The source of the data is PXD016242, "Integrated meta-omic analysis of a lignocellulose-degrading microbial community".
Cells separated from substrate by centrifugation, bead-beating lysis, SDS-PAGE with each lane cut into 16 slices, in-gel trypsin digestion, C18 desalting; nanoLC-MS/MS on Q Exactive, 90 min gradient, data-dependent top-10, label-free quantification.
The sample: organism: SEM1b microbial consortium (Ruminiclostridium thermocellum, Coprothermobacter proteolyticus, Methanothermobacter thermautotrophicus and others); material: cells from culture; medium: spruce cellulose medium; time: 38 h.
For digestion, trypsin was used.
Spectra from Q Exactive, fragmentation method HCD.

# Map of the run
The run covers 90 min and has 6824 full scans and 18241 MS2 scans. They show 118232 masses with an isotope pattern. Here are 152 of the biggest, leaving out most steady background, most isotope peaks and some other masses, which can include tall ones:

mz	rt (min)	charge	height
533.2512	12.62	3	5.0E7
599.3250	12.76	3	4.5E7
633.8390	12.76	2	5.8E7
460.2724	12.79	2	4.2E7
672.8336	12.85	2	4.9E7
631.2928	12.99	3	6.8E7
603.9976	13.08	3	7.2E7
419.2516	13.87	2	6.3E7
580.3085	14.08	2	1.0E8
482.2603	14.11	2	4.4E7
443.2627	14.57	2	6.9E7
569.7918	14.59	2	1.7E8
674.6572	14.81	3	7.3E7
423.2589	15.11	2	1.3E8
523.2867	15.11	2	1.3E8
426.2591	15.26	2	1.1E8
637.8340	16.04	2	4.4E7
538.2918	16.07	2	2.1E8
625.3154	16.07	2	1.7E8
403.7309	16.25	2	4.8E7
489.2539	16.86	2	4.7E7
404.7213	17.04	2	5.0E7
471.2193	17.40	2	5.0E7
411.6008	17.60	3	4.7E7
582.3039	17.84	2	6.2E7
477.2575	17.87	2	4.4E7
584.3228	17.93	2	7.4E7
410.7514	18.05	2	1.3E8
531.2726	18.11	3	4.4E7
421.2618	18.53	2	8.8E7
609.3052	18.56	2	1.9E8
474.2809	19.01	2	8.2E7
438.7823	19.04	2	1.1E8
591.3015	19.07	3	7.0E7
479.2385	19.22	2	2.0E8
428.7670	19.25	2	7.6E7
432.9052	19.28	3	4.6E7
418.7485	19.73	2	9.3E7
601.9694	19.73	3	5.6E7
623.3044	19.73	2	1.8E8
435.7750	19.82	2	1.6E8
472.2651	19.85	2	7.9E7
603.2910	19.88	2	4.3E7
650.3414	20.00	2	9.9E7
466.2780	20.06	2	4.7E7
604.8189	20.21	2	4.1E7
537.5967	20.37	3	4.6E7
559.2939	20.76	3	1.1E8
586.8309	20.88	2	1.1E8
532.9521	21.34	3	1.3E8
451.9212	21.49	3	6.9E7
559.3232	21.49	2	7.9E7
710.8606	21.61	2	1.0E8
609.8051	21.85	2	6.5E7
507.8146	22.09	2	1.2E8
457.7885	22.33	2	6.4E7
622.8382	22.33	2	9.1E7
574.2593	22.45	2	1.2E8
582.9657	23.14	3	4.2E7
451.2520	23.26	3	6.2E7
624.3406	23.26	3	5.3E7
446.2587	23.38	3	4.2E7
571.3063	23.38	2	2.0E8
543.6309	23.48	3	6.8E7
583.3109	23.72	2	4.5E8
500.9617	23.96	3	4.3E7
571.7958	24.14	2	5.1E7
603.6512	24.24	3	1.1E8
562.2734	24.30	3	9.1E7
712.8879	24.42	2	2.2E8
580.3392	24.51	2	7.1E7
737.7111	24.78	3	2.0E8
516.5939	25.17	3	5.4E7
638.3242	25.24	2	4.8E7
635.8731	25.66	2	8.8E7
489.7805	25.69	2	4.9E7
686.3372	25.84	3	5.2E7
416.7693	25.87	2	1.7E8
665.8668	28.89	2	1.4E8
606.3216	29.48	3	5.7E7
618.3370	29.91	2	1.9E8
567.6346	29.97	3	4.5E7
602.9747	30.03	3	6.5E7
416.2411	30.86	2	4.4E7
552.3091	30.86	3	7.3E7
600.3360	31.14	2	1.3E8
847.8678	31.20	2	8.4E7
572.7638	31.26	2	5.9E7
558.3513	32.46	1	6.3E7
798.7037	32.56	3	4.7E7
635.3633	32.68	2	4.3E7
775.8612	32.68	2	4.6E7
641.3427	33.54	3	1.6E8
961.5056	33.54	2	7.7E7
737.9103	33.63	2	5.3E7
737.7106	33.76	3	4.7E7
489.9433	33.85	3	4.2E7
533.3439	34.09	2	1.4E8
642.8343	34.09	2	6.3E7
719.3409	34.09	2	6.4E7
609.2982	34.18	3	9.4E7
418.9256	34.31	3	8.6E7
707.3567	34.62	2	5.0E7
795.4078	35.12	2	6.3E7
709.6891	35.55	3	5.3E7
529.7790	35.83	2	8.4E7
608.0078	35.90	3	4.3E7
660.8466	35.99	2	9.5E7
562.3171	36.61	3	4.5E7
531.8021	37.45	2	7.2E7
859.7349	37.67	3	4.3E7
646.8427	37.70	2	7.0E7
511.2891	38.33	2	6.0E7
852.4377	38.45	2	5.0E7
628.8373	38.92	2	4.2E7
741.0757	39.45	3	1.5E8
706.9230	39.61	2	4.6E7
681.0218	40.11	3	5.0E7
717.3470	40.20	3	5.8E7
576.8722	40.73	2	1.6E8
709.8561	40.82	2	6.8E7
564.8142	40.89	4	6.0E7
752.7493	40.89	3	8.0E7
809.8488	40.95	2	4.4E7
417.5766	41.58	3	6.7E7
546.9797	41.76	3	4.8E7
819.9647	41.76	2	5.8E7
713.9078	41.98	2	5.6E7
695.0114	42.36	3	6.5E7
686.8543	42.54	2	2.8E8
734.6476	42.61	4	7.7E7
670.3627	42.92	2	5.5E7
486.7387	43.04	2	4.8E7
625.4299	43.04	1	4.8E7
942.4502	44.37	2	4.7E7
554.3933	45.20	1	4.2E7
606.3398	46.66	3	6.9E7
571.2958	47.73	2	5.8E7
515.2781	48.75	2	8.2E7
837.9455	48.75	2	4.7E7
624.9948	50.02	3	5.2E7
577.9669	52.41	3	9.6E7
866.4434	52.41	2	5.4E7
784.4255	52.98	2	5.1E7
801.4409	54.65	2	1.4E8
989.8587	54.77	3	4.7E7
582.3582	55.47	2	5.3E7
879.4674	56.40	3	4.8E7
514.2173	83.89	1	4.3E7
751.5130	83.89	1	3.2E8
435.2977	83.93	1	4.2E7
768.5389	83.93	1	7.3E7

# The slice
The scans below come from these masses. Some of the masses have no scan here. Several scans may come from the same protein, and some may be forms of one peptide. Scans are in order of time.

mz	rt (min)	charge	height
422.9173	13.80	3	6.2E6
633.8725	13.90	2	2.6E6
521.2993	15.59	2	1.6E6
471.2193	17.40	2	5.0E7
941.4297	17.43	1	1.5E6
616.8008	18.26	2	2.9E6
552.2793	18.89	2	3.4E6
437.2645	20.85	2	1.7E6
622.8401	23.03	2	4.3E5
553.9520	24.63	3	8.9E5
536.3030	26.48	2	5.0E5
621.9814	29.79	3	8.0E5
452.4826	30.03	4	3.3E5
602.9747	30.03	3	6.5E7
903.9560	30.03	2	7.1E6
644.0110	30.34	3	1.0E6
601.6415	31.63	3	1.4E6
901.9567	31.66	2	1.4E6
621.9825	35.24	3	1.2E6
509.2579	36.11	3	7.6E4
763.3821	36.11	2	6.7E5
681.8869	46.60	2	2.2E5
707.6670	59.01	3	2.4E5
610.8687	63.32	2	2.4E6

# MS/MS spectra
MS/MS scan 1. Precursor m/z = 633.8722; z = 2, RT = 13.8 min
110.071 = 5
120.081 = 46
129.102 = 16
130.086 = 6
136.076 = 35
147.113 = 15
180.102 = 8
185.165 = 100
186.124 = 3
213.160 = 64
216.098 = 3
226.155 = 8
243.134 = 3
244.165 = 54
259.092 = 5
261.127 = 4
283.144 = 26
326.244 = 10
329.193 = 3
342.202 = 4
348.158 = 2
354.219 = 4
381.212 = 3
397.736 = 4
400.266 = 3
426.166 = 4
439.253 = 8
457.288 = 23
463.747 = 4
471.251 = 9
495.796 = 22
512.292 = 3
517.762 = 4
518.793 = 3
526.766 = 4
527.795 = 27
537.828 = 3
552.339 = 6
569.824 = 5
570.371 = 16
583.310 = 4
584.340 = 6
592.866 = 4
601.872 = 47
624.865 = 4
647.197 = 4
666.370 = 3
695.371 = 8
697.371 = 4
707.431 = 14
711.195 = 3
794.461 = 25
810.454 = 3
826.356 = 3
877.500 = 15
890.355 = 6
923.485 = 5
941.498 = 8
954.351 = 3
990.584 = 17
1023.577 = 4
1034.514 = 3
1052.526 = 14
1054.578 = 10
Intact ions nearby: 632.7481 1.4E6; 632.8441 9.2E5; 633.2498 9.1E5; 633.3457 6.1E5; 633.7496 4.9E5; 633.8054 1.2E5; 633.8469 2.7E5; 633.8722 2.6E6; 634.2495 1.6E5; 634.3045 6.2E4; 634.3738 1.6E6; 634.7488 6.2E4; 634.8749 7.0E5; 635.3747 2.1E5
Peak assignments:
- y1 +K, 147.11
- y2 +P, 244.17
- y3 +R, 400.27
- y4 +G, 457.29
- y5 +L, 570.37
- y6 +H, 707.43
- y6++, 354.22
- y7 +S, 794.46
- y7++, 397.74
- y8 +M[Oxidation], 941.50
- y8++, 471.25
- y9 +L, 1054.58
- y9++, 527.80
- y10++ +I, 584.34
- b2 +VI, 213.16
- b3 +L, 326.24
- b6 +M[Oxidation]SH, 697.37
- b7 +L, 810.45
- b9 +GR, 1023.58
- b9++, 512.29
- y1-H2O, 129.10
- y1-NH3, 130.09
- y2-H2O, 226.16
- y8-CH4SO, 877.50
- y8-H2O, 923.49
- y8-CH4SO++, 439.25
- y9-CH4SO, 990.58
- y9-CH4SO++, 495.80
- y9-H2O++, 518.79
- y10-CH4SO++, 552.34
- a2, 185.17
- parent-CH4SO++, 601.87
- parent-H2O++, 624.87
- int. LM[Oxidation], 261.13
- int. LM[Oxidation]S, 348.16
- imm(H), 110.07
Peptide candidates:
- VILM[Oxidation]SHLGRPK	0.99

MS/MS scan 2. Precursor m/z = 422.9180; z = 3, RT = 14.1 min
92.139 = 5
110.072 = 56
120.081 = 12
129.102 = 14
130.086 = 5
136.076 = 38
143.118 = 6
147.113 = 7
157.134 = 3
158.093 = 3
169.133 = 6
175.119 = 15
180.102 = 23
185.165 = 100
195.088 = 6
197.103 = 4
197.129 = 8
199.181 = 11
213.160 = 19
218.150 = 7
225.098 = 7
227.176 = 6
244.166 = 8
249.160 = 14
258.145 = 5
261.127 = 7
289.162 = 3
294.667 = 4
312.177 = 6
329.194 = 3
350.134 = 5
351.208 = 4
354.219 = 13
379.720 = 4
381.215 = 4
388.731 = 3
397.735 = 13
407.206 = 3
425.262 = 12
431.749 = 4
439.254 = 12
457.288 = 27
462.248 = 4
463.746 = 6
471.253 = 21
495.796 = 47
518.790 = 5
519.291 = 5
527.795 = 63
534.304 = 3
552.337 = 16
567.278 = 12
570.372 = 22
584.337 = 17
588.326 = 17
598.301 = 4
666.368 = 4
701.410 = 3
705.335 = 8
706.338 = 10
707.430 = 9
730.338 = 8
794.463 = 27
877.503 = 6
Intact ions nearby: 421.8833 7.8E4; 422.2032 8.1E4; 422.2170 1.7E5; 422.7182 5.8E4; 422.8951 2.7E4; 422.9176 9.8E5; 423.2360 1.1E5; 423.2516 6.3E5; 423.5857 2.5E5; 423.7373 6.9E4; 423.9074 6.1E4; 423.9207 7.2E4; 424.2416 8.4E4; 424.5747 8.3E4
The same neutral mass as scan 1, at another charge and at about the same time. Recurring here: scan 1's y5, y6, y6++, y7, y7++, y8++, y9++ and y10++.
Peak assignments:
- y1 +K, 147.11
- y2 +P, 244.17
- y4 +GR, 457.29
- y5 +L, 570.37
- y6 +H, 707.43
- y6++, 354.22
- y7 +S, 794.46
- y7++, 397.74
- y8++ +M[Oxidation], 471.25
- y9++ +L, 527.80
- y10++ +I, 584.34
- b2 +VI, 213.16
- y1-H2O, 129.10
- y1-NH3, 130.09
- y7-H2O++, 388.73
- y8-CH4SO, 877.50
- y8-CH4SO++, 439.25
- y8-H2O++, 462.25
- y9-CH4SO++, 495.80
- y9-H2O++, 518.79
- y10-CH4SO++, 552.34
- a2, 185.17
- int. SH-CO, 197.10
- int. IL-CO, 199.18
- int. SH, 225.10
- int. IL, 227.18
- int. LM[Oxidation], 261.13
- imm(H), 110.07
- y9-H2O++ isotope, 519.29
Peptide candidates:
- VILM[Oxidation]SHLGRPK	0.99

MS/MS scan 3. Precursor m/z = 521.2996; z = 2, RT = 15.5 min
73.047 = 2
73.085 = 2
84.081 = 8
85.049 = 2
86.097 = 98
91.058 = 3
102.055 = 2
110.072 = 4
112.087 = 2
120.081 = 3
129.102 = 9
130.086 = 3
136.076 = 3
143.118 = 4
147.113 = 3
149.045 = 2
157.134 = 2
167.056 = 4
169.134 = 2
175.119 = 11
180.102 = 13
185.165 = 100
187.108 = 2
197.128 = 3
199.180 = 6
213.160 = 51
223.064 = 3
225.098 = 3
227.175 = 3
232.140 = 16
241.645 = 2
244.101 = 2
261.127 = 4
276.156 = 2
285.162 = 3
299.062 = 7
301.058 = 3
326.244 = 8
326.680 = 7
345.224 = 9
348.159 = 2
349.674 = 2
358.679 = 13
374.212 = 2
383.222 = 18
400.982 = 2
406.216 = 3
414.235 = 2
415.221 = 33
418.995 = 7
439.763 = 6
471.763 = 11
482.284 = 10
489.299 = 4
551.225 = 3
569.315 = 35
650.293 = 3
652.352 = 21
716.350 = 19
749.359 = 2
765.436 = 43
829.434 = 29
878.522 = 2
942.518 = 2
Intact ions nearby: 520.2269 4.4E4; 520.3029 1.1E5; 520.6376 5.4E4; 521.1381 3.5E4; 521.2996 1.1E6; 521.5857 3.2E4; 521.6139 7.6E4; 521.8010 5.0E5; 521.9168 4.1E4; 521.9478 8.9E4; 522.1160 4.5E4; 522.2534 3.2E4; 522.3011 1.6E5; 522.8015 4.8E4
Compared with scan 1, the neutral mass is about 225.15 Da lighter. Recurring here: that scan's b2 and b3. Moved by the same mass, divided by the ion's charge: scan 1's y3 to 175.12 (y1 here), y4 to 232.14 (y2 here), y5 to 345.22 (y3 here), y6 to 482.28 (y4 here), y6++ to 241.65 (y4++ here).
Peak assignments:
- y1 +R, 175.12
- y2 +G, 232.14
- y3 +L, 345.22
- y4 +H, 482.28
- y4++, 241.65
- y5 +S, 569.32
- y5++, 285.16
- y6 +M[Oxidation], 716.35
- y6++, 358.68
- y7 +L, 829.43
- y7++, 415.22
- y8 +I, 942.52
- y8++, 471.76
- b2 +VI, 213.16
- b3 +L, 326.24
- y5-H2O++, 276.16
- y6-CH4SO, 652.35
- y6-CH4SO++, 326.68
- y6-H2O++, 349.67
- y7-CH4SO, 765.44
- y7-CH4SO++, 383.22
- y7-H2O++, 406.22
- y8-CH4SO, 878.52
- y8-CH4SO++, 439.76
- a2, 185.17
- parent-CH4SO++, 489.30
- int. IL-CO, 199.18
- int. SH, 225.10
- int. IL, 227.18
- int. LM[Oxidation], 261.13
- int. LM[Oxidation]S, 348.16
- int. ILM[Oxidation], 374.21
- imm(L/I), 86.10
- imm(H), 110.07
- imm(R-NH3), 112.09
Peptide candidates:
- VILM[Oxidation]SHLGR	0.99

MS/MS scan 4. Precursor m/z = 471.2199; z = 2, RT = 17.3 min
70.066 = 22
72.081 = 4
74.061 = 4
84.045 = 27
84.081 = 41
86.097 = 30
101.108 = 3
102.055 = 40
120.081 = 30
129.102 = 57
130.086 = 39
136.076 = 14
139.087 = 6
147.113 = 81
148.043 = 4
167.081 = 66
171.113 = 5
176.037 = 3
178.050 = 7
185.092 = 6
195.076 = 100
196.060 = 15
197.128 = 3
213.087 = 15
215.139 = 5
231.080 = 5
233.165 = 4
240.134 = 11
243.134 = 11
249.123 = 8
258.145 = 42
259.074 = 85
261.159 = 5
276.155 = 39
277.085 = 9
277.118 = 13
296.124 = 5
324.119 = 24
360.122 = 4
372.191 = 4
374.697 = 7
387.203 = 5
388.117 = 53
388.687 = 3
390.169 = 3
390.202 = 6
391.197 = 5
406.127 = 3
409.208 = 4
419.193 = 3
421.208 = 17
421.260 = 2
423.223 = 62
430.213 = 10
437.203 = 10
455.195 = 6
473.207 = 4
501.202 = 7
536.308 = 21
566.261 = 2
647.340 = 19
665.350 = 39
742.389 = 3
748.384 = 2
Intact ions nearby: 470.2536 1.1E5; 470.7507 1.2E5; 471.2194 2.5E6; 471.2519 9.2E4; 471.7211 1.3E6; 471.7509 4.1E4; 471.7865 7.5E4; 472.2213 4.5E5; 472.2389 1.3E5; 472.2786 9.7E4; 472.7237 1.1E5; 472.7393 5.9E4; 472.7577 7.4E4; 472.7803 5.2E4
Peak assignments:
- y1 +K, 147.11
- y2 +E, 276.16
- y3 +F, 423.22
- y4 +L, 536.31
- y5 +E, 665.35
- b2 +EM[Oxidation], 277.09
- b3 +E, 406.13
- y1-H2O, 129.10
- y1-NH3, 130.09
- y2-H2O, 258.15
- y5-H2O, 647.34
- y6-CH4SO, 748.38
- b2-CH4SO, 213.09
- b2-H2O, 259.07
- b3-H2O, 388.12
- b4-H2O, 501.20
- a1, 102.06
- int. EL-CO, 215.14
- int. LF-CO, 233.17
- int. EL, 243.13
- int. FE-CO, 249.12
- int. LF, 261.16
- int. FE, 277.12
- int. ELF-H2O, 372.19
- int. M[Oxidation]EL, 390.17
- int. ELF, 390.20
- imm(E-H2O), 84.05
- imm(K-NH3), 84.08
- imm(L/I), 86.10
- imm(K), 101.11
- imm(F), 120.08
Peptide candidates:
- EM[Oxidation]ELFEK	0.98

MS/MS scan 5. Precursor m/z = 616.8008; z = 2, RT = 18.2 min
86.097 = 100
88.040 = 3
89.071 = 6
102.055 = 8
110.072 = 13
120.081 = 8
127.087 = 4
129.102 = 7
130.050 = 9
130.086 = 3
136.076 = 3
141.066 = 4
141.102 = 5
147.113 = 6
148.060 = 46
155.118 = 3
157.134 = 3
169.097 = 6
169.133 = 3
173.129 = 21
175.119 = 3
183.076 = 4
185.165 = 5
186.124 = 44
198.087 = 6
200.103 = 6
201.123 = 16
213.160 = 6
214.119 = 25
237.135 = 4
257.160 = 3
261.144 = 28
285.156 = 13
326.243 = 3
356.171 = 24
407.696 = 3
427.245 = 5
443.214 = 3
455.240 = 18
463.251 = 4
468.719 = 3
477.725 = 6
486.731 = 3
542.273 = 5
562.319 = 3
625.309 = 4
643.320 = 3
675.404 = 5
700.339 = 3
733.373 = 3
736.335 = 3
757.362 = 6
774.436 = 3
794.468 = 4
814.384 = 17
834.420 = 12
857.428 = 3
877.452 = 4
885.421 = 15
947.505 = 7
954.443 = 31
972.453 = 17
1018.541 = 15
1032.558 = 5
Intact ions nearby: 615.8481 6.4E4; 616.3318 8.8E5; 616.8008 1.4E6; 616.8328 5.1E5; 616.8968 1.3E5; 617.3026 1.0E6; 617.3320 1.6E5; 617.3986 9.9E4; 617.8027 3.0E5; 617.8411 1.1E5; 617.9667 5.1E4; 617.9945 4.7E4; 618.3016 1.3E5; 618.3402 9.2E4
Peak assignments:
- y1 +E, 148.06
- y2 +L, 261.14
- b3 +FAH, 356.17
- b4 +V, 455.24
- b5 +S, 542.27
- b6 +T, 643.32
- b7 +G, 700.34
- b8 +G, 757.36
- b9 +G, 814.38
- b9++, 407.70
- b10 +A, 885.42
- b10++, 443.21
- b11 +S, 972.45
- b11++, 486.73
- y1-H2O, 130.05
- b6-H2O, 625.31
- b11-H2O, 954.44
- b11-H2O++, 477.73
- a4, 427.25
- a10, 857.43
- int. SL-CO, 173.13
- int. SL, 201.12
- int. HV, 237.14
- imm(L/I), 86.10
- imm(E), 102.06
- imm(H), 110.07
- imm(F), 120.08
Peptide candidates:
- FAHVSTGGGASLE	0.99

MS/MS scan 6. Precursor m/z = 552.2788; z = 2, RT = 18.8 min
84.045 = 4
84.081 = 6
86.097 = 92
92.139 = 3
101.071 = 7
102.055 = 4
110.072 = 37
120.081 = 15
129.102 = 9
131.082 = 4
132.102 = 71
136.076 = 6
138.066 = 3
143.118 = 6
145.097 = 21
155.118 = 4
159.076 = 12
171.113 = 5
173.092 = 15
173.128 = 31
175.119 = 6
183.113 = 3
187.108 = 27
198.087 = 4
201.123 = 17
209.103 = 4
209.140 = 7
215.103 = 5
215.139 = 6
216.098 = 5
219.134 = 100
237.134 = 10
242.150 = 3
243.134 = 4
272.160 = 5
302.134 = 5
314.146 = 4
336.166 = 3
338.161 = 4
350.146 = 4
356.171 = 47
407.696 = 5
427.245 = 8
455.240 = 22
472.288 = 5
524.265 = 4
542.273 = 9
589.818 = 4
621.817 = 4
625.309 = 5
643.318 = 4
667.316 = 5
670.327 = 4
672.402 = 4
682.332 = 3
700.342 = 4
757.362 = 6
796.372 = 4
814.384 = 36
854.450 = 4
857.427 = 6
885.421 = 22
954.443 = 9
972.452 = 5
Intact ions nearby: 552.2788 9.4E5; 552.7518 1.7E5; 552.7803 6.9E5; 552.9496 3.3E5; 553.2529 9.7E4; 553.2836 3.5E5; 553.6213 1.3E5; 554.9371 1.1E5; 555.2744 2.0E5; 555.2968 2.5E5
Relative to scan 5, this peptide measures about 129.04 Da lighter. The peaks in common include that scan's b5, b6, b7, b8, b9, b9++, b10 and b11. Moved by the same mass: that scan's y2 to 132.10 (y1 here).
Peak assignments:
- y1 +L, 132.10
- y2 +S, 219.13
- b3 +FAH, 356.17
- b4 +V, 455.24
- b5 +S, 542.27
- b6 +T, 643.32
- b7 +G, 700.34
- b8 +G, 757.36
- b9 +G, 814.38
- b9++, 407.70
- b10 +A, 885.42
- b11 +S, 972.45
- y2-H2O, 201.12
- y3-H2O, 272.16
- b3-H2O, 338.16
- b5-H2O, 524.27
- b6-H2O, 625.31
- b7-H2O, 682.33
- b9-H2O, 796.37
- b11-H2O, 954.44
- a4, 427.25
- a10, 857.43
- int. TG-CO, 131.08
- int. TG, 159.08
- int. VS, 187.11
- int. TGG-H2O, 198.09
- int. AH, 209.10
- int. HV-CO, 209.14
- int. TGG, 216.10
- int. HV, 237.13
- imm(L/I), 86.10
- imm(H), 110.07
- imm(F), 120.08
Peptide candidates:
- FAHVSTGGGASL	0.99

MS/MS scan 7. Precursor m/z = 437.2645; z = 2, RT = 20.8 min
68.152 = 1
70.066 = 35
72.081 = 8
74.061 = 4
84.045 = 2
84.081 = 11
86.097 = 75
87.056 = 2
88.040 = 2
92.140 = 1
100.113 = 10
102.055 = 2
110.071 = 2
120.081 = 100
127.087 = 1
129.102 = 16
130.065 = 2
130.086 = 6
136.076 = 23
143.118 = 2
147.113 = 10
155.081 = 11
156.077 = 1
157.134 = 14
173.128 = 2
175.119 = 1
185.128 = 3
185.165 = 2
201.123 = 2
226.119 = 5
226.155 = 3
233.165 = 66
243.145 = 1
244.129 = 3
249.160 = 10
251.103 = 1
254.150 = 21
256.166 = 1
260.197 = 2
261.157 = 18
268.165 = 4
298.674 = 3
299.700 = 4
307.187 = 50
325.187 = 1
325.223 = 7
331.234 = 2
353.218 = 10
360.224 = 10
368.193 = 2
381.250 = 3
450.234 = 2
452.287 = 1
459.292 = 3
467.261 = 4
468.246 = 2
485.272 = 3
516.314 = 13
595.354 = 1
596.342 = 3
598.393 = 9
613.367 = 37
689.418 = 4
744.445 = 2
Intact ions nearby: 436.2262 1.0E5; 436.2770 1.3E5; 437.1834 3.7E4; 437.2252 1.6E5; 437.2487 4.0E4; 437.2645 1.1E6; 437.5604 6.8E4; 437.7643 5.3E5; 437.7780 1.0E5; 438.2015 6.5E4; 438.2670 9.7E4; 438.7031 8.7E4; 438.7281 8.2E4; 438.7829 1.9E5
Peak assignments:
- y1 +K, 147.11
- y3 +VN, 360.22
- y4 +V, 459.29
- y5 +G, 516.31
- y6++ +P, 307.19
- b2 +FL, 261.16
- b6, 613.37
- y1-H2O, 129.10
- y1-NH3, 130.09
- y2-H2O, 243.15
- y2-NH3, 244.13
- y6-NH3, 596.34
- y6-NH3++, 298.67
- b6-H2O, 595.35
- a2, 233.17
- int. PG-CO, 127.09
- int. PG, 155.08
- int. PGV, 254.15
- int. GVV, 256.17
- int. LPG, 268.17
- int. PGVV, 353.22
- int. PGVVN, 467.26
- imm(P), 70.07
- imm(V), 72.08
- imm(K-NH3), 84.08
- imm(L/I), 86.10
- imm(N), 87.06
- imm(F), 120.08
Peptide candidates:
- FLPGVVNK	0.99

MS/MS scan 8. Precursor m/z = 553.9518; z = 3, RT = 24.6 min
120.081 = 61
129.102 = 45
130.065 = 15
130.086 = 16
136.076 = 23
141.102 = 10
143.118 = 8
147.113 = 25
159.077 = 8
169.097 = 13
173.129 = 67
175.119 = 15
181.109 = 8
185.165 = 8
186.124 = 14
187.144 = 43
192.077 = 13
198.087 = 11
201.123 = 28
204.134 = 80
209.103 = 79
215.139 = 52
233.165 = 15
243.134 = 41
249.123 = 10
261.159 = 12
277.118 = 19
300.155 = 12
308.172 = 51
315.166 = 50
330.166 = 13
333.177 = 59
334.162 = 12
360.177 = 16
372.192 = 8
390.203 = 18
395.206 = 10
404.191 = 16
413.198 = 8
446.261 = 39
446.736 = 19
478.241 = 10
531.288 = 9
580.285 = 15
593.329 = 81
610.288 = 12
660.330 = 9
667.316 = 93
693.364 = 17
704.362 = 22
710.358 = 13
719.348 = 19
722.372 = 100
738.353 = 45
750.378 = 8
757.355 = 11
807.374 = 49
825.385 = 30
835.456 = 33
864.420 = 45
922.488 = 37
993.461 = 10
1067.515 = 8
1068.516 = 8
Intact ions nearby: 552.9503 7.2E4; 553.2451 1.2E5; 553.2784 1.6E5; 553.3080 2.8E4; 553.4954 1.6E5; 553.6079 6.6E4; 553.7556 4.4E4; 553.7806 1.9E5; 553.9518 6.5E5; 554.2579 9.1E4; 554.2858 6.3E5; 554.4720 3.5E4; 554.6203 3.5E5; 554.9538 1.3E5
Peak assignments:
- y1 +K, 147.11
- y2 +G, 204.13
- y3 +E, 333.18
- y4 +L, 446.26
- y5 +F, 593.33
- y6 +E, 722.37
- y7 +L, 835.46
- y8 +S, 922.49
- b2 +AH, 209.10
- b3 +V, 308.17
- b4 +S, 395.21
- b8, 667.32
- b8++, 334.16
- b9 +A, 738.35
- b10 +S, 825.39
- b10++, 413.20
- b12 +LE, 1067.52
- y1-H2O, 129.10
- y1-NH3, 130.09
- y2-H2O, 186.12
- y3-H2O, 315.17
- y6-H2O, 704.36
- b5-H2O, 478.24
- b10-H2O, 807.37
- b10-H2O++, 404.19
- a2, 181.11
- a9, 710.36
- int. TG, 159.08
- int. SL-CO, 173.13
- int. SL, 201.12
- int. LE-CO, 215.14
- int. FL-CO, 233.17
- int. LE, 243.13
- int. EF-CO, 249.12
- int. FL, 261.16
- int. EF, 277.12
- int. LEG, 300.16
- int. SLE, 330.17
- int. LEF-H2O, 372.19
- int. LEF, 390.20
- imm(F), 120.08
- b12 isotope, 1068.52
Peptide candidates:
- AHVSTGGGASLEFLEGK	0.99

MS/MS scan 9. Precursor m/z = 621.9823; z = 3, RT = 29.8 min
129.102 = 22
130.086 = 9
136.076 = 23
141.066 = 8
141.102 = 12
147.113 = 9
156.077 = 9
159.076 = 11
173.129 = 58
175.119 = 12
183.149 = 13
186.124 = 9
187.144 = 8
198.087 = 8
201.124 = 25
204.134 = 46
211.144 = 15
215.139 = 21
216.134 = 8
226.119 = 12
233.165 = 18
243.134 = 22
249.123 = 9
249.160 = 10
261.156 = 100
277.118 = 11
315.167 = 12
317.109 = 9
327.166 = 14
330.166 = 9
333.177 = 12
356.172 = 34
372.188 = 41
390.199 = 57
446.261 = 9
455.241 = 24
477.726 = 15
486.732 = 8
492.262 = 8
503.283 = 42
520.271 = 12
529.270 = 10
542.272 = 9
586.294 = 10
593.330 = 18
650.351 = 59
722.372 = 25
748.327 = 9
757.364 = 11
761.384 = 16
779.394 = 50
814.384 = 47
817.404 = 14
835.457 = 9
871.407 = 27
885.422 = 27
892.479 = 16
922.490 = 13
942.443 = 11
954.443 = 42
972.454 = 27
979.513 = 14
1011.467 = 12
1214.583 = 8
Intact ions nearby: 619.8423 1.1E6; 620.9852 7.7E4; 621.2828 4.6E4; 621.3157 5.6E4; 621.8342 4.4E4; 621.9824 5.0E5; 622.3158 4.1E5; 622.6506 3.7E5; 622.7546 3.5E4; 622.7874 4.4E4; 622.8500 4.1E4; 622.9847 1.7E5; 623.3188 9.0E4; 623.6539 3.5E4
Compared with scan 8, the neutral mass is about 204.09 Da heavier. The peaks in common include that scan's y1 and y2. Shifted by that mass: scan 8's y4 to 650.35 (y5 here).
Peak assignments:
- y1 +K, 147.11
- y2 +G, 204.13
- y3 +E[Carbamidomethyl], 390.20
- y4 +L, 503.28
- y5 +F, 650.35
- y6 +E, 779.39
- y7 +L, 892.48
- y8 +S, 979.51
- b3 +FAH, 356.17
- b4 +V, 455.24
- b5 +S, 542.27
- b8 +TGG, 757.36
- b9 +G, 814.38
- b10 +A, 885.42
- b11 +S, 972.45
- b11++, 486.73
- b13 +LE, 1214.58
- y1-H2O, 129.10
- y1-NH3, 130.09
- y2-H2O, 186.12
- y3-H2O, 372.19
- y6-H2O, 761.38
- b11-H2O, 954.44
- b11-H2O++, 477.73
- int. TG-H2O, 141.07
- int. TG, 159.08
- int. SL-CO, 173.13
- int. SL, 201.12
- int. LE-CO, 215.14
- int. LE, 243.13
- int. EF-CO, 249.12
- int. EF, 277.12
- int. SLE, 330.17
Peptide candidates:
- FAHVSTGGGASLEFLE[Carbamidomethyl]GK	0.65
- FAHVSTGGGASLE[Carbamidomethyl]FLEGK	0.10
- other	0.25

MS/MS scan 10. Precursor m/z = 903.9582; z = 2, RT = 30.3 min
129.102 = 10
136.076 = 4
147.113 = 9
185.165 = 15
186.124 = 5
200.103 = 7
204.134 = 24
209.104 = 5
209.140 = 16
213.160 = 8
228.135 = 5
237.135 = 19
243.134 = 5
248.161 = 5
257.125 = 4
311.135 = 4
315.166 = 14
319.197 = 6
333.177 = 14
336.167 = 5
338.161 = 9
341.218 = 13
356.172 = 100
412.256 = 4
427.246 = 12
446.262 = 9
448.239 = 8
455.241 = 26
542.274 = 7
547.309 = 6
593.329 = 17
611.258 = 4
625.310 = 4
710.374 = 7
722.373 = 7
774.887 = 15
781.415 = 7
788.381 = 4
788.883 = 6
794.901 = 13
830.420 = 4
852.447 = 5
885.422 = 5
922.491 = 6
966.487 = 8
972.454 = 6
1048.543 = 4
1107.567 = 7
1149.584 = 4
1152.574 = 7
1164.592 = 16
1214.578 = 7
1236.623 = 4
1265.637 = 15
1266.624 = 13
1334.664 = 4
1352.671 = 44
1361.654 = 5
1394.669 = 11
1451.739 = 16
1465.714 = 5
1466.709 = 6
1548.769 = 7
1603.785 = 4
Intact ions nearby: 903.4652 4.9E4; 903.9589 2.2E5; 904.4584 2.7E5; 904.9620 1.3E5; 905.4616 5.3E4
Compared with scan 8, this peptide measures about 147.07 Da heavier. Recurring here: scan 8's y1, y2, y3, y4, y5, y6 and y8. Moved by the same mass: scan 8's b2 to 356.17 (b3 here), b3 to 455.24 (b4 here), b4 to 542.27 (b5 here), b9 to 885.42 (b10 here), b10 to 972.45 (b11 here).
Peak assignments:
- y1 +K, 147.11
- y2 +G, 204.13
- y3 +E, 333.18
- y4 +L, 446.26
- y5 +F, 593.33
- y6 +E, 722.37
- y8 +SL, 922.49
- y11 +GGA, 1107.57
- y12 +G, 1164.59
- y13 +T, 1265.64
- y14 +S, 1352.67
- y15 +V, 1451.74
- y16++ +H, 794.90
- y17++ +A, 830.42
- b3 +FAH, 356.17
- b4 +V, 455.24
- b5 +S, 542.27
- b10, 885.42
- b11 +S, 972.45
- b13 +LE, 1214.58
- b14 +F, 1361.65
- b16 +LE, 1603.79
- y1-H2O, 129.10
- y2-H2O, 186.12
- y3-H2O, 315.17
- y14-H2O, 1334.66
- b3-H2O, 338.16
- b6-H2O, 625.31
- a4, 427.25
- int. AH, 209.10
- int. HV-CO, 209.14
- int. HV, 237.14
- int. LE, 243.13
Peptide candidates:
- FAHVSTGGGASLEFLEGK	0.99

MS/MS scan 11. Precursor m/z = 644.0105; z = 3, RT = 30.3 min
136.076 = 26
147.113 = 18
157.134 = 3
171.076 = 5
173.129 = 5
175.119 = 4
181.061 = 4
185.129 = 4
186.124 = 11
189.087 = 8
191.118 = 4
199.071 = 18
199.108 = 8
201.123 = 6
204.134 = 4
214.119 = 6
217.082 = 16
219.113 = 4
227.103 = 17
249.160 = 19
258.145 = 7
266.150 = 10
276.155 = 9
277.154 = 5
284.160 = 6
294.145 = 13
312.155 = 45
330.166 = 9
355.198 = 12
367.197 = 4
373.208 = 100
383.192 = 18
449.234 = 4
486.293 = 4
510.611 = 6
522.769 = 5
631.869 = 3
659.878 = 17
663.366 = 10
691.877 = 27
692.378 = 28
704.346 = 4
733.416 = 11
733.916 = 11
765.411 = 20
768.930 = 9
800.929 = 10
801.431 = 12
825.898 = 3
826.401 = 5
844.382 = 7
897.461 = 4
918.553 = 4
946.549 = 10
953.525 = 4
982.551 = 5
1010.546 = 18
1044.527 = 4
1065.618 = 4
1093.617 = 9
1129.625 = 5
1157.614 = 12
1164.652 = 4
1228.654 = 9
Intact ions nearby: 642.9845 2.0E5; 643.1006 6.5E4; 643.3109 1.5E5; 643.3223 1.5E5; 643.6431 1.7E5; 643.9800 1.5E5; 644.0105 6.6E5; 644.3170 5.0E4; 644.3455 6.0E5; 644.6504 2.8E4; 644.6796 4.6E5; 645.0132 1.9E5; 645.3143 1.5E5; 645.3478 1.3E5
Peak assignments:
- y1 +K, 147.11
- y2 +E, 276.16
- y3 +P, 373.21
- y4 +I, 486.29
- y12++, 663.37
- y13++ +G, 691.88
- y14++ +F, 765.41
- y15++ +A, 800.93
- b2 +ES, 217.08
- b3 +L, 330.17
- y2-H2O, 258.15
- y3-H2O, 355.20
- y13-CH4SO++, 659.88
- y14-CH4SO++, 733.42
- y15-CH4SO++, 768.93
- b2-H2O, 199.07
- b3-H2O, 312.16
- b4-H2O, 383.19
- a2, 189.09
- int. LA-CO, 157.13
- int. SL-CO, 173.13
- int. LA, 185.13
- int. AF-CO, 191.12
- int. PT, 199.11
- int. SL, 201.12
- int. AF, 219.11
- int. PE, 227.10
- y13++ isotope, 692.38
- y14-CH4SO++ isotope, 733.92
- y15++ isotope, 801.43
Peptide candidates:
- ESLAFGPM[Oxidation]RPTGLAIPEK	0.99

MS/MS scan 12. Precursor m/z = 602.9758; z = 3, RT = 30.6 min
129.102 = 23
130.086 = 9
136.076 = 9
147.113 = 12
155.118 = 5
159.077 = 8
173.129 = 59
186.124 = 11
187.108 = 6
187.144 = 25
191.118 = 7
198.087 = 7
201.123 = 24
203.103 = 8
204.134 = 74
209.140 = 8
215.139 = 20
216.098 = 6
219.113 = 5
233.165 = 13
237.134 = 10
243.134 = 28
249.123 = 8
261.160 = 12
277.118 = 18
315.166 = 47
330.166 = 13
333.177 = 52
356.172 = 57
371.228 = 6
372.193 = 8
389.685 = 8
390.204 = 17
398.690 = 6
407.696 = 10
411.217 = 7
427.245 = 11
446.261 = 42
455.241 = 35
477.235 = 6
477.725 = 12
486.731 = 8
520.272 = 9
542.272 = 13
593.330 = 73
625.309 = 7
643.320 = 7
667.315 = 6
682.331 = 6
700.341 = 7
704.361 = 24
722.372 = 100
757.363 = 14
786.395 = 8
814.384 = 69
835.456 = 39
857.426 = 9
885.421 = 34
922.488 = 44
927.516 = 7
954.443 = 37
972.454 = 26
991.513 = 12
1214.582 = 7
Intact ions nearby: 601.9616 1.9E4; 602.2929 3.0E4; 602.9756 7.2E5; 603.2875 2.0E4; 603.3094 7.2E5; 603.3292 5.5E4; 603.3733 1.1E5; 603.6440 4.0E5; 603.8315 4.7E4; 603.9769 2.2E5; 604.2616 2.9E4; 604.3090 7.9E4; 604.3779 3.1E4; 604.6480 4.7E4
The same neutral mass as scan 10, at another charge and at about the same time. The peaks in common include scan 10's b13, y1, y2, y3, y4, y5, y6 and y8.
Peak assignments:
- y1 +K, 147.11
- y2 +G, 204.13
- y3 +E, 333.18
- y4 +L, 446.26
- y5 +F, 593.33
- y6 +E, 722.37
- y7 +L, 835.46
- y8 +S, 922.49
- b2 +FA, 219.11
- b3 +H, 356.17
- b4 +V, 455.24
- b5 +S, 542.27
- b6 +T, 643.32
- b7 +G, 700.34
- b8 +G, 757.36
- b9 +G, 814.38
- b9++, 407.70
- b10 +A, 885.42
- b11 +S, 972.45
- b11++, 486.73
- b13 +LE, 1214.58
- y1-H2O, 129.10
- y1-NH3, 130.09
- y2-H2O, 186.12
- y2-NH3, 187.11
- y3-H2O, 315.17
- y6-H2O, 704.36
- y16-NH3++, 786.40
- b6-H2O, 625.31
- b7-H2O, 682.33
- b9-H2O++, 398.69
- b11-H2O, 954.44
- b11-H2O++, 477.73
- a2, 191.12
- a4, 427.25
- a10, 857.43
- int. TG, 159.08
- int. SL-CO, 173.13
- int. TGG-H2O, 198.09
- int. SL, 201.12
- int. HV-CO, 209.14
- int. LE-CO, 215.14
- int. TGG, 216.10
- int. FL-CO, 233.17
- int. HV, 237.13
- int. LE, 243.13
- int. EF-CO, 249.12
- int. FL, 261.16
- int. EF, 277.12
- int. SLE, 330.17
- int. LEF-H2O, 372.19
- int. LEF, 390.20
- int. SLEF, 477.24
Peptide candidates:
- FAHVSTGGGASLEFLEGK	0.99

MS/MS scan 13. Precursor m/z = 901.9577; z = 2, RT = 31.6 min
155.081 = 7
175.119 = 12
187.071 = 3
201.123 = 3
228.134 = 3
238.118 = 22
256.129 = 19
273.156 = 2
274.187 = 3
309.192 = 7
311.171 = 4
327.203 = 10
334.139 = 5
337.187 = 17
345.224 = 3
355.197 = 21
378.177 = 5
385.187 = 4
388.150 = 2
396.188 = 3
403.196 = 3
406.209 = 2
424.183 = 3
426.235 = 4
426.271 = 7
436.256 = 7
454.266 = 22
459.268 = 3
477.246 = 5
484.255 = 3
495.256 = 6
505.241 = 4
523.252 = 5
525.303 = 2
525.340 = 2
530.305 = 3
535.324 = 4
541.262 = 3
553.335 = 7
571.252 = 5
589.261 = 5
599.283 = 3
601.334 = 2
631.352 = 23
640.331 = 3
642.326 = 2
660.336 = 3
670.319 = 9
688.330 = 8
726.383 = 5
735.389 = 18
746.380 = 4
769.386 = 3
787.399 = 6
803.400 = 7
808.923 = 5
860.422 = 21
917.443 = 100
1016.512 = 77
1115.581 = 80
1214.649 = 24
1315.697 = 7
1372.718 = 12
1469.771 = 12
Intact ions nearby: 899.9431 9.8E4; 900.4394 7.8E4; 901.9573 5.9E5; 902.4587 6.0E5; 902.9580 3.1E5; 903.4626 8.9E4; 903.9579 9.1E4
Peak assignments:
- y1 +R, 175.12
- y2 +V, 274.19
- y3 +A, 345.22
- y4 +N, 459.27
- y5 +A, 530.31
- y6 +T, 631.35
- y7 +D, 746.38
- y8 +G, 803.40
- y9 +G, 860.42
- y10 +G, 917.44
- y11 +V, 1016.51
- y12 +V, 1115.58
- y13 +V, 1214.65
- y14 +T, 1315.70
- y15 +G, 1372.72
- y16 +P, 1469.77
- y16++, 735.39
- y17++ +F, 808.92
- b2 +AD, 187.07
- b3 +F, 334.14
- b6 +PGT, 589.26
- b7 +V, 688.33
- b8 +V, 787.40
- y16-H2O++, 726.38
- b6-H2O, 571.25
- b7-H2O, 670.32
- b8-H2O, 769.39
- a7, 660.34
- int. PG, 155.08
- int. TV, 201.12
- int. PGT-H2O, 238.12
- int. PGT, 256.13
- int. PGTV, 355.20
- int. FPGT, 403.20
- int. PGTVV, 454.27
- int. PGTVVV, 553.34
Peptide candidates:
- ADFPGTVVVGGGDTANAVR	0.99

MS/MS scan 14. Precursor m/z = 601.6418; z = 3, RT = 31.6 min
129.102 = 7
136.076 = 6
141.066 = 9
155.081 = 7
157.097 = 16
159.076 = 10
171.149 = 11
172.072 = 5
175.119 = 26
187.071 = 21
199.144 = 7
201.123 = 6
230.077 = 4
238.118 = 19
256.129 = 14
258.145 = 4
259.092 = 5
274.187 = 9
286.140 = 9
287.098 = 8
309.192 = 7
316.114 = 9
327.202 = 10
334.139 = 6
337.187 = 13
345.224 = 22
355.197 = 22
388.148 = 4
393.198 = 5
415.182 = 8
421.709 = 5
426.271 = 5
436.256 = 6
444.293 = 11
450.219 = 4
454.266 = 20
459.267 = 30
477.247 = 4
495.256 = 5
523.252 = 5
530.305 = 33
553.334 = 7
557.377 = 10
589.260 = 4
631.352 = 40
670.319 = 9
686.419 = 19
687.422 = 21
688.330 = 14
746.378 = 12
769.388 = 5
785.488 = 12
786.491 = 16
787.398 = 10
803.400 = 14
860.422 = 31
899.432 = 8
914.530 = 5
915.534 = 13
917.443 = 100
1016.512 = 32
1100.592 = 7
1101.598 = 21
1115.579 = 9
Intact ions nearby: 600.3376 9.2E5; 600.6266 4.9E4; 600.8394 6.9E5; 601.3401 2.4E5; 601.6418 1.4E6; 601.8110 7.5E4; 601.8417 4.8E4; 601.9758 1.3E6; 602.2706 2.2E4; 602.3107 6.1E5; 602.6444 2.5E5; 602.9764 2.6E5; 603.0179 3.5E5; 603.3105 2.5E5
Same neutral mass as scan 13, in a different charge state and at about the same time. The peaks in common include that scan's y5, y6, y7, y8, y9, y10, y11 and y12.
Peak assignments:
- y1 +R, 175.12
- y2 +V, 274.19
- y3 +A, 345.22
- y4 +N, 459.27
- y5 +A, 530.31
- y6 +T, 631.35
- y7 +D, 746.38
- y8 +G, 803.40
- y9 +G, 860.42
- y10 +G, 917.44
- y11 +V, 1016.51
- y12 +V, 1115.58
- b2 +AD, 187.07
- b3 +F, 334.14
- b6 +PGT, 589.26
- b7 +V, 688.33
- b8 +V, 787.40
- y8-H2O++, 393.20
- y9-H2O++, 421.71
- y10-H2O, 899.43
- y10-H2O++, 450.22
- b7-H2O, 670.32
- b8-H2O, 769.39
- a2, 159.08
- int. VG-CO, 129.10
- int. PG, 155.08
- int. VG, 157.10
- int. VV-CO, 171.15
- int. GGG, 172.07
- int. VV, 199.14
- int. TV, 201.12
- int. GGD, 230.08
- int. PGT-H2O, 238.12
- int. PGT, 256.13
- int. GTV, 258.15
- int. GGGD, 287.10
- int. PGTV, 355.20
- int. PGTVV, 454.27
- int. PGTVVV, 553.33
Peptide candidates:
- ADFPGTVVVGGGDTANAVR	0.99

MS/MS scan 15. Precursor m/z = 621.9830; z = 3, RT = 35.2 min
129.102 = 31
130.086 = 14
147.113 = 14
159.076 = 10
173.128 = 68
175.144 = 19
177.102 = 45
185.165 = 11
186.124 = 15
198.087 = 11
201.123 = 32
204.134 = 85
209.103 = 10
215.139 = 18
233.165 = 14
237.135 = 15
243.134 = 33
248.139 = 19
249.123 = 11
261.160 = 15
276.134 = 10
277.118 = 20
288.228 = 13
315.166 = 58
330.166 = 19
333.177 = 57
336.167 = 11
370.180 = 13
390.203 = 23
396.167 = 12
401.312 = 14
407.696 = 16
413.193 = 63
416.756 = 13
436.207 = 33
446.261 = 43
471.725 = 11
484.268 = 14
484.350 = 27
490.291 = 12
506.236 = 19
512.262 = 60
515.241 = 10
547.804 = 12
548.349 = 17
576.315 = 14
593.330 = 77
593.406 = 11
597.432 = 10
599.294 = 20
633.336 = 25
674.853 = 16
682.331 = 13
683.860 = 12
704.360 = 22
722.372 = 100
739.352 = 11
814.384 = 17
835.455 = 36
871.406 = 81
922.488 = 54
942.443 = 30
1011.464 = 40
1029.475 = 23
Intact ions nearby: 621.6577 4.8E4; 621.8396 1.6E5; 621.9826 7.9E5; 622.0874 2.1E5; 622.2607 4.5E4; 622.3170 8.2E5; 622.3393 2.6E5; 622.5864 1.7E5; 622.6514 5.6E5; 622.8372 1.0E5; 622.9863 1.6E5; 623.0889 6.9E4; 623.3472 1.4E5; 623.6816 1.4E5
Peak assignments:
- y1 +K, 147.11
- y2 +G, 204.13
- y3 +E, 333.18
- y4 +L, 446.26
- y5 +F, 593.33
- y6 +E, 722.37
- y7 +L, 835.46
- y8 +S, 922.49
- b2 +[Carbamidomethyl]-FA, 276.13
- b3 +H, 413.19
- b4 +V, 512.26
- b5 +S, 599.29
- b8 +TGG, 814.38
- b8++, 407.70
- b9 +G, 871.41
- b9++, 436.21
- b10 +A, 942.44
- b10++, 471.73
- b11 +S, 1029.48
- b11++, 515.24
- y1-H2O, 129.10
- y1-NH3, 130.09
- y2-H2O, 186.12
- y3-H2O, 315.17
- y6-H2O, 704.36
- b6-H2O, 682.33
- b7-H2O, 739.35
- b7-H2O++, 370.18
- b11-H2O, 1011.46
- b11-H2O++, 506.24
- a1, 177.10
- a2, 248.14
- a4, 484.27
- int. TG, 159.08
- int. SL-CO, 173.13
- int. SL, 201.12
- int. AH, 209.10
- int. LE-CO, 215.14
- int. FL-CO, 233.17
- int. HV, 237.14
- int. LE, 243.13
- int. EF-CO, 249.12
- int. FL, 261.16
- int. EF, 277.12
- int. SLE, 330.17
- int. LEF, 390.20
Peptide candidates:
- [Carbamidomethyl]-FAHVSTGGGASLEFLEGK	0.40
- FAH[Carbamidomethyl]VSTGGGASLEFLEGK	0.15
- other	0.45

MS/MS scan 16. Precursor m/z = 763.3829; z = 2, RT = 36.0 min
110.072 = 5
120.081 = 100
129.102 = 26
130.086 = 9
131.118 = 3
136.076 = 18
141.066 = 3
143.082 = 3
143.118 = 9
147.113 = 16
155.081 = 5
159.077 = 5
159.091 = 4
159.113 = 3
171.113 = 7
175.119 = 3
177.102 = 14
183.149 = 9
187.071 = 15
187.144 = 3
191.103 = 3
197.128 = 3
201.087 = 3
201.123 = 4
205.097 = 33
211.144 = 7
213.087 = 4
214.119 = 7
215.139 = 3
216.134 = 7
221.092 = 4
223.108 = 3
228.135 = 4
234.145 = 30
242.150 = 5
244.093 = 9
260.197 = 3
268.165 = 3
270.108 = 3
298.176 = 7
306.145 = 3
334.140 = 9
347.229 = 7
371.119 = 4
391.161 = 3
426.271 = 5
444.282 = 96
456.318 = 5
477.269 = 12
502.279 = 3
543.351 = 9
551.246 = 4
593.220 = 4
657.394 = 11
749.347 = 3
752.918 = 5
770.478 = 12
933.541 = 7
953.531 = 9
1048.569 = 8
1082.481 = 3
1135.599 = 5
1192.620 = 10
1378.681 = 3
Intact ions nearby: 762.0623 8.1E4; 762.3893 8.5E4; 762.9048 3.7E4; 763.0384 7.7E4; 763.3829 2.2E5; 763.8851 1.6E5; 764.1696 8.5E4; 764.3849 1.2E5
Peak assignments:
- y1 +K, 147.11
- y2 +S, 234.15
- y3 +L, 347.23
- y4 +P, 444.28
- y5 +V, 543.35
- y6 +N, 657.39
- y7 +L, 770.48
- y8 +Y, 933.54
- y9 +D, 1048.57
- y10 +S, 1135.60
- y11 +G, 1192.62
- y13 +GE, 1378.68
- b2 +FG, 205.10
- b3 +E, 334.14
- b4 +G, 391.16
- b6 +SD, 593.22
- b10, 1082.48
- y1-H2O, 129.10
- y1-NH3, 130.09
- y2-H2O, 216.13
- y4-H2O, 426.27
- a2, 177.10
- a3, 306.15
- int. GE-CO, 159.08
- int. PL-CO, 183.15
- int. GE, 187.07
- int. VP, 197.13
- int. LS, 201.12
- int. PL, 211.14
- int. NV, 214.12
- int. LN, 228.14
- int. GEG, 244.09
- int. PLS, 298.18
- imm(F), 120.08
- imm(Y), 136.08
Peptide candidates:
- FGEGSDYLNVPLSK	0.99

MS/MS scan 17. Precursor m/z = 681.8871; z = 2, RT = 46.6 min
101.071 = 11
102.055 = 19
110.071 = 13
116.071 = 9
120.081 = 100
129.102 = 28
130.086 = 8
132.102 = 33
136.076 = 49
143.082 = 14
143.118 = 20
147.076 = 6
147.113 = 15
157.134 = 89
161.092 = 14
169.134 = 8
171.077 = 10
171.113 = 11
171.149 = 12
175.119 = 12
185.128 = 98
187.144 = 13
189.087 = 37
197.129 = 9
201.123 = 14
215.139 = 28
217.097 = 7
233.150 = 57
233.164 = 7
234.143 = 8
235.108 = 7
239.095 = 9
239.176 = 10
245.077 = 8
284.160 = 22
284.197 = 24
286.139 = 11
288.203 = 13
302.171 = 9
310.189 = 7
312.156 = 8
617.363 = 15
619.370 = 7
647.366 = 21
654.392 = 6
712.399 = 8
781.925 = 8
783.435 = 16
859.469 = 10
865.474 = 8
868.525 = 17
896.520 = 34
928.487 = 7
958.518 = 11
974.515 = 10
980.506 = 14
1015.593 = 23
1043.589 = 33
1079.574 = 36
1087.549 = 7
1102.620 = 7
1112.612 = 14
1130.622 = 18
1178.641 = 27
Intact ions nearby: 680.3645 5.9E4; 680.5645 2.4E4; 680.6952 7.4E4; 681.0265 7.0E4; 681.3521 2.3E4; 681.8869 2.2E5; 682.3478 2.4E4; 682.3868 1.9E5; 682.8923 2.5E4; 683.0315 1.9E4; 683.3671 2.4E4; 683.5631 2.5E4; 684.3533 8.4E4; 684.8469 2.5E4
Peak assignments:
- y1 +L, 132.10
- y2 +T, 233.15
- y7, 865.47
- y8 +D, 980.51
- y9 +V, 1079.57
- y10 +V, 1178.64
- b2 +AL, 185.13
- b3 +V, 284.20
- b6 +VDR, 654.39
- b7 +E, 783.44
- b8 +L, 896.52
- b9 +F, 1043.59
- b10 +S, 1130.62
- y2-H2O, 215.14
- y3-H2O, 302.17
- b10-H2O, 1112.61
- a2, 157.13
- a8, 868.53
- a9, 1015.59
- a10, 1102.62
- int. ST-CO, 161.09
- int. ST-H2O, 171.08
- int. ST, 189.09
- int. FS-H2O, 217.10
- int. FS, 235.11
- imm(E), 102.06
- imm(F), 120.08
Peptide candidates:
- ALVVDRELFSTL	0.99

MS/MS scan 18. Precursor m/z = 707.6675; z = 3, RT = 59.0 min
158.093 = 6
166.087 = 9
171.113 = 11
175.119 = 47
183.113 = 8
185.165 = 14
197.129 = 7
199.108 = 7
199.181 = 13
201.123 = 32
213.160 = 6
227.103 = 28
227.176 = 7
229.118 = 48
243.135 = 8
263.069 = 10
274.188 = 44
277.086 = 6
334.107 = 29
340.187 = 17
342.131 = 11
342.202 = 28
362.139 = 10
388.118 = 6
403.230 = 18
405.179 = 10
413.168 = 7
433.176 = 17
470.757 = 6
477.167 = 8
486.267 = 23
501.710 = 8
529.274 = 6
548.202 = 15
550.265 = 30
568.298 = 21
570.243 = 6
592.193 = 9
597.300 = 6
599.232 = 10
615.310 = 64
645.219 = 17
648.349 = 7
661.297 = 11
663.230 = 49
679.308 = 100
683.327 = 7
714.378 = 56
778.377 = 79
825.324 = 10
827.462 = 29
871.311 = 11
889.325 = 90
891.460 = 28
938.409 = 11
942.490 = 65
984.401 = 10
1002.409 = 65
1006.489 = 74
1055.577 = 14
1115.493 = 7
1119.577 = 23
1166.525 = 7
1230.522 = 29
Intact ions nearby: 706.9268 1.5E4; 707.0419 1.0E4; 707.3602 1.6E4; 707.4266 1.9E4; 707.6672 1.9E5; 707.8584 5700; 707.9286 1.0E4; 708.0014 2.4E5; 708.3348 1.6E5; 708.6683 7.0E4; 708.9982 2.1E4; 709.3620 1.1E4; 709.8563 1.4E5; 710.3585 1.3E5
Peak assignments: nothing assigned
Peptide candidates: unknown

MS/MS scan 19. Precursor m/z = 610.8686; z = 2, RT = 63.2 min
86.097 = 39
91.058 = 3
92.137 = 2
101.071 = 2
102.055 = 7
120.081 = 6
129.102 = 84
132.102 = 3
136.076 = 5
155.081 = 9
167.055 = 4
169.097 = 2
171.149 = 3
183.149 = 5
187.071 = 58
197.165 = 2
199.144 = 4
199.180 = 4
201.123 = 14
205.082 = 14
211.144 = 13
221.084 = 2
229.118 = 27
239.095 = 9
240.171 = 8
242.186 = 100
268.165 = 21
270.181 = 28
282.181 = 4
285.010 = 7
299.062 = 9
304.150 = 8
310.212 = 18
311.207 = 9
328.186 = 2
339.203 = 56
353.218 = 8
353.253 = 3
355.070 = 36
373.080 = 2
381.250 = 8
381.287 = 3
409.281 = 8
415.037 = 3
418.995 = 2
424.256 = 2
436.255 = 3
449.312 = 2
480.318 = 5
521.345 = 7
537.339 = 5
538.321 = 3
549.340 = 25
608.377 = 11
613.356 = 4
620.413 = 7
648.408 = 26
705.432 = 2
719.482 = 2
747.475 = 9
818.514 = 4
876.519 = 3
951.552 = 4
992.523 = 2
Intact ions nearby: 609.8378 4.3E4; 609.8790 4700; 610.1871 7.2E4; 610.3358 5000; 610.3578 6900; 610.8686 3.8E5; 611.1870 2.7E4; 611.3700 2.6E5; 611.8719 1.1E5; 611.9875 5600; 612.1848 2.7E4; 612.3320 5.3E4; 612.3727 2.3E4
Peak assignments:
- y2 +EG, 205.08
- y3 +V, 304.15
- y6 +PLV, 613.36
- y10, 951.55
- b2 +[Carbamidomethyl]-VL, 270.18
- b4 +PG, 424.26
- b5 +I, 537.34
- b6 +A, 608.38
- b7 +P, 705.43
- b8 +L, 818.51
- y2-H2O, 187.07
- a1, 129.10
- a2, 242.19
- int. PG, 155.08
- int. AP, 169.10
- int. VV-CO, 171.15
- int. LP-CO, 183.15
- int. VV, 199.14
- int. VE-CO, 201.12
- int. LP, 211.14
- int. VE, 229.12
- int. LPG, 268.17
- int. IAP, 282.18
- int. PLV, 310.21
- int. VVE, 328.19
- int. PGIA, 339.20
- int. LPGI, 381.25
- int. PLVV, 409.28
- int. PGIAP, 436.26
- int. PLVVE, 538.32
- int. PGIAPL, 549.34
- imm(L/I), 86.10
- imm(E), 102.06
Peptide candidates:
- [Carbamidomethyl]-VLPGIAPLVVEG	0.70
- other	0.30

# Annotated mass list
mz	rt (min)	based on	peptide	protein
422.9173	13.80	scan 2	VILM[Oxidation]SHLGRPK	pgk
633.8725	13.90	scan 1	VILM[Oxidation]SHLGRPK	pgk
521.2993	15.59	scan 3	VILM[Oxidation]SHLGR	pgk
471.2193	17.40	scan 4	EM[Oxidation]ELFEK	pgk
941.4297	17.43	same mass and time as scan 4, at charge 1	EM[Oxidation]ELFEK	pgk
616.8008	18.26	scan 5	FAHVSTGGGASLE	pgk
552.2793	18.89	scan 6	FAHVSTGGGASL	pgk
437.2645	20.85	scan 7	FLPGVVNK	trmFO
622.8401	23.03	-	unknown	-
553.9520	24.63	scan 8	AHVSTGGGASLEFLEGK	pgk
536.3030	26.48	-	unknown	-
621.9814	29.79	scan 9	FAHVSTGGGASLEFLE[Carbamidomethyl]GK (uncertain)	pgk, if the peptide is right
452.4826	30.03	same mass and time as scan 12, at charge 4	FAHVSTGGGASLEFLEGK	pgk
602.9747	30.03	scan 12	FAHVSTGGGASLEFLEGK	pgk
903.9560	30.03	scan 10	FAHVSTGGGASLEFLEGK	pgk
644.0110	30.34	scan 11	ESLAFGPM[Oxidation]RPTGLAIPEK	trmFO
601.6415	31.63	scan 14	ADFPGTVVVGGGDTANAVR	pgk
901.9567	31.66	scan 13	ADFPGTVVVGGGDTANAVR	pgk
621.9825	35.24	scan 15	[Carbamidomethyl]-FAHVSTGGGASLEFLEGK (only a guess)	pgk, if the peptide is right
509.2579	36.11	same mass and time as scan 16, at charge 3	FGEGSDYLNVPLSK	trmFO
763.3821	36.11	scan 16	FGEGSDYLNVPLSK	trmFO
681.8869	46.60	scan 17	ALVVDRELFSTL	trmFO
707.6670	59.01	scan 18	unknown	-
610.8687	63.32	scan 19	[Carbamidomethyl]-VLPGIAPLVVEG (uncertain)	pgk, if the peptide is right

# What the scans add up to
- Scans 1, 2 and 3: 2 peptides of Phosphoglycerate kinase (pgk, A0A1H3A1R9, Tepidimicrobium xylanilyticum). These scans cover residues 56-66 of its 397 residues.
- Scans 4, 5, 6, 8, 10, 12, 13 and 14: 6 peptides of Phosphoglycerate kinase (pgk, B5Y8I0, Coprothermobacter proteolyticus). These scans cover residues 338-381 of its 393 residues. Scans 9, 15 and 19 may belong here too.
- Scans 7, 11, 16 and 17: 4 peptides of Methylenetetrahydrofolate--tRNA-(uracil-5-)-methyltransferase TrmFO (trmFO, B5Y8G1, Coprothermobacter proteolyticus). These scans cover residues 91-102, 180-193, 236-253 and 313-320 of its 432 residues.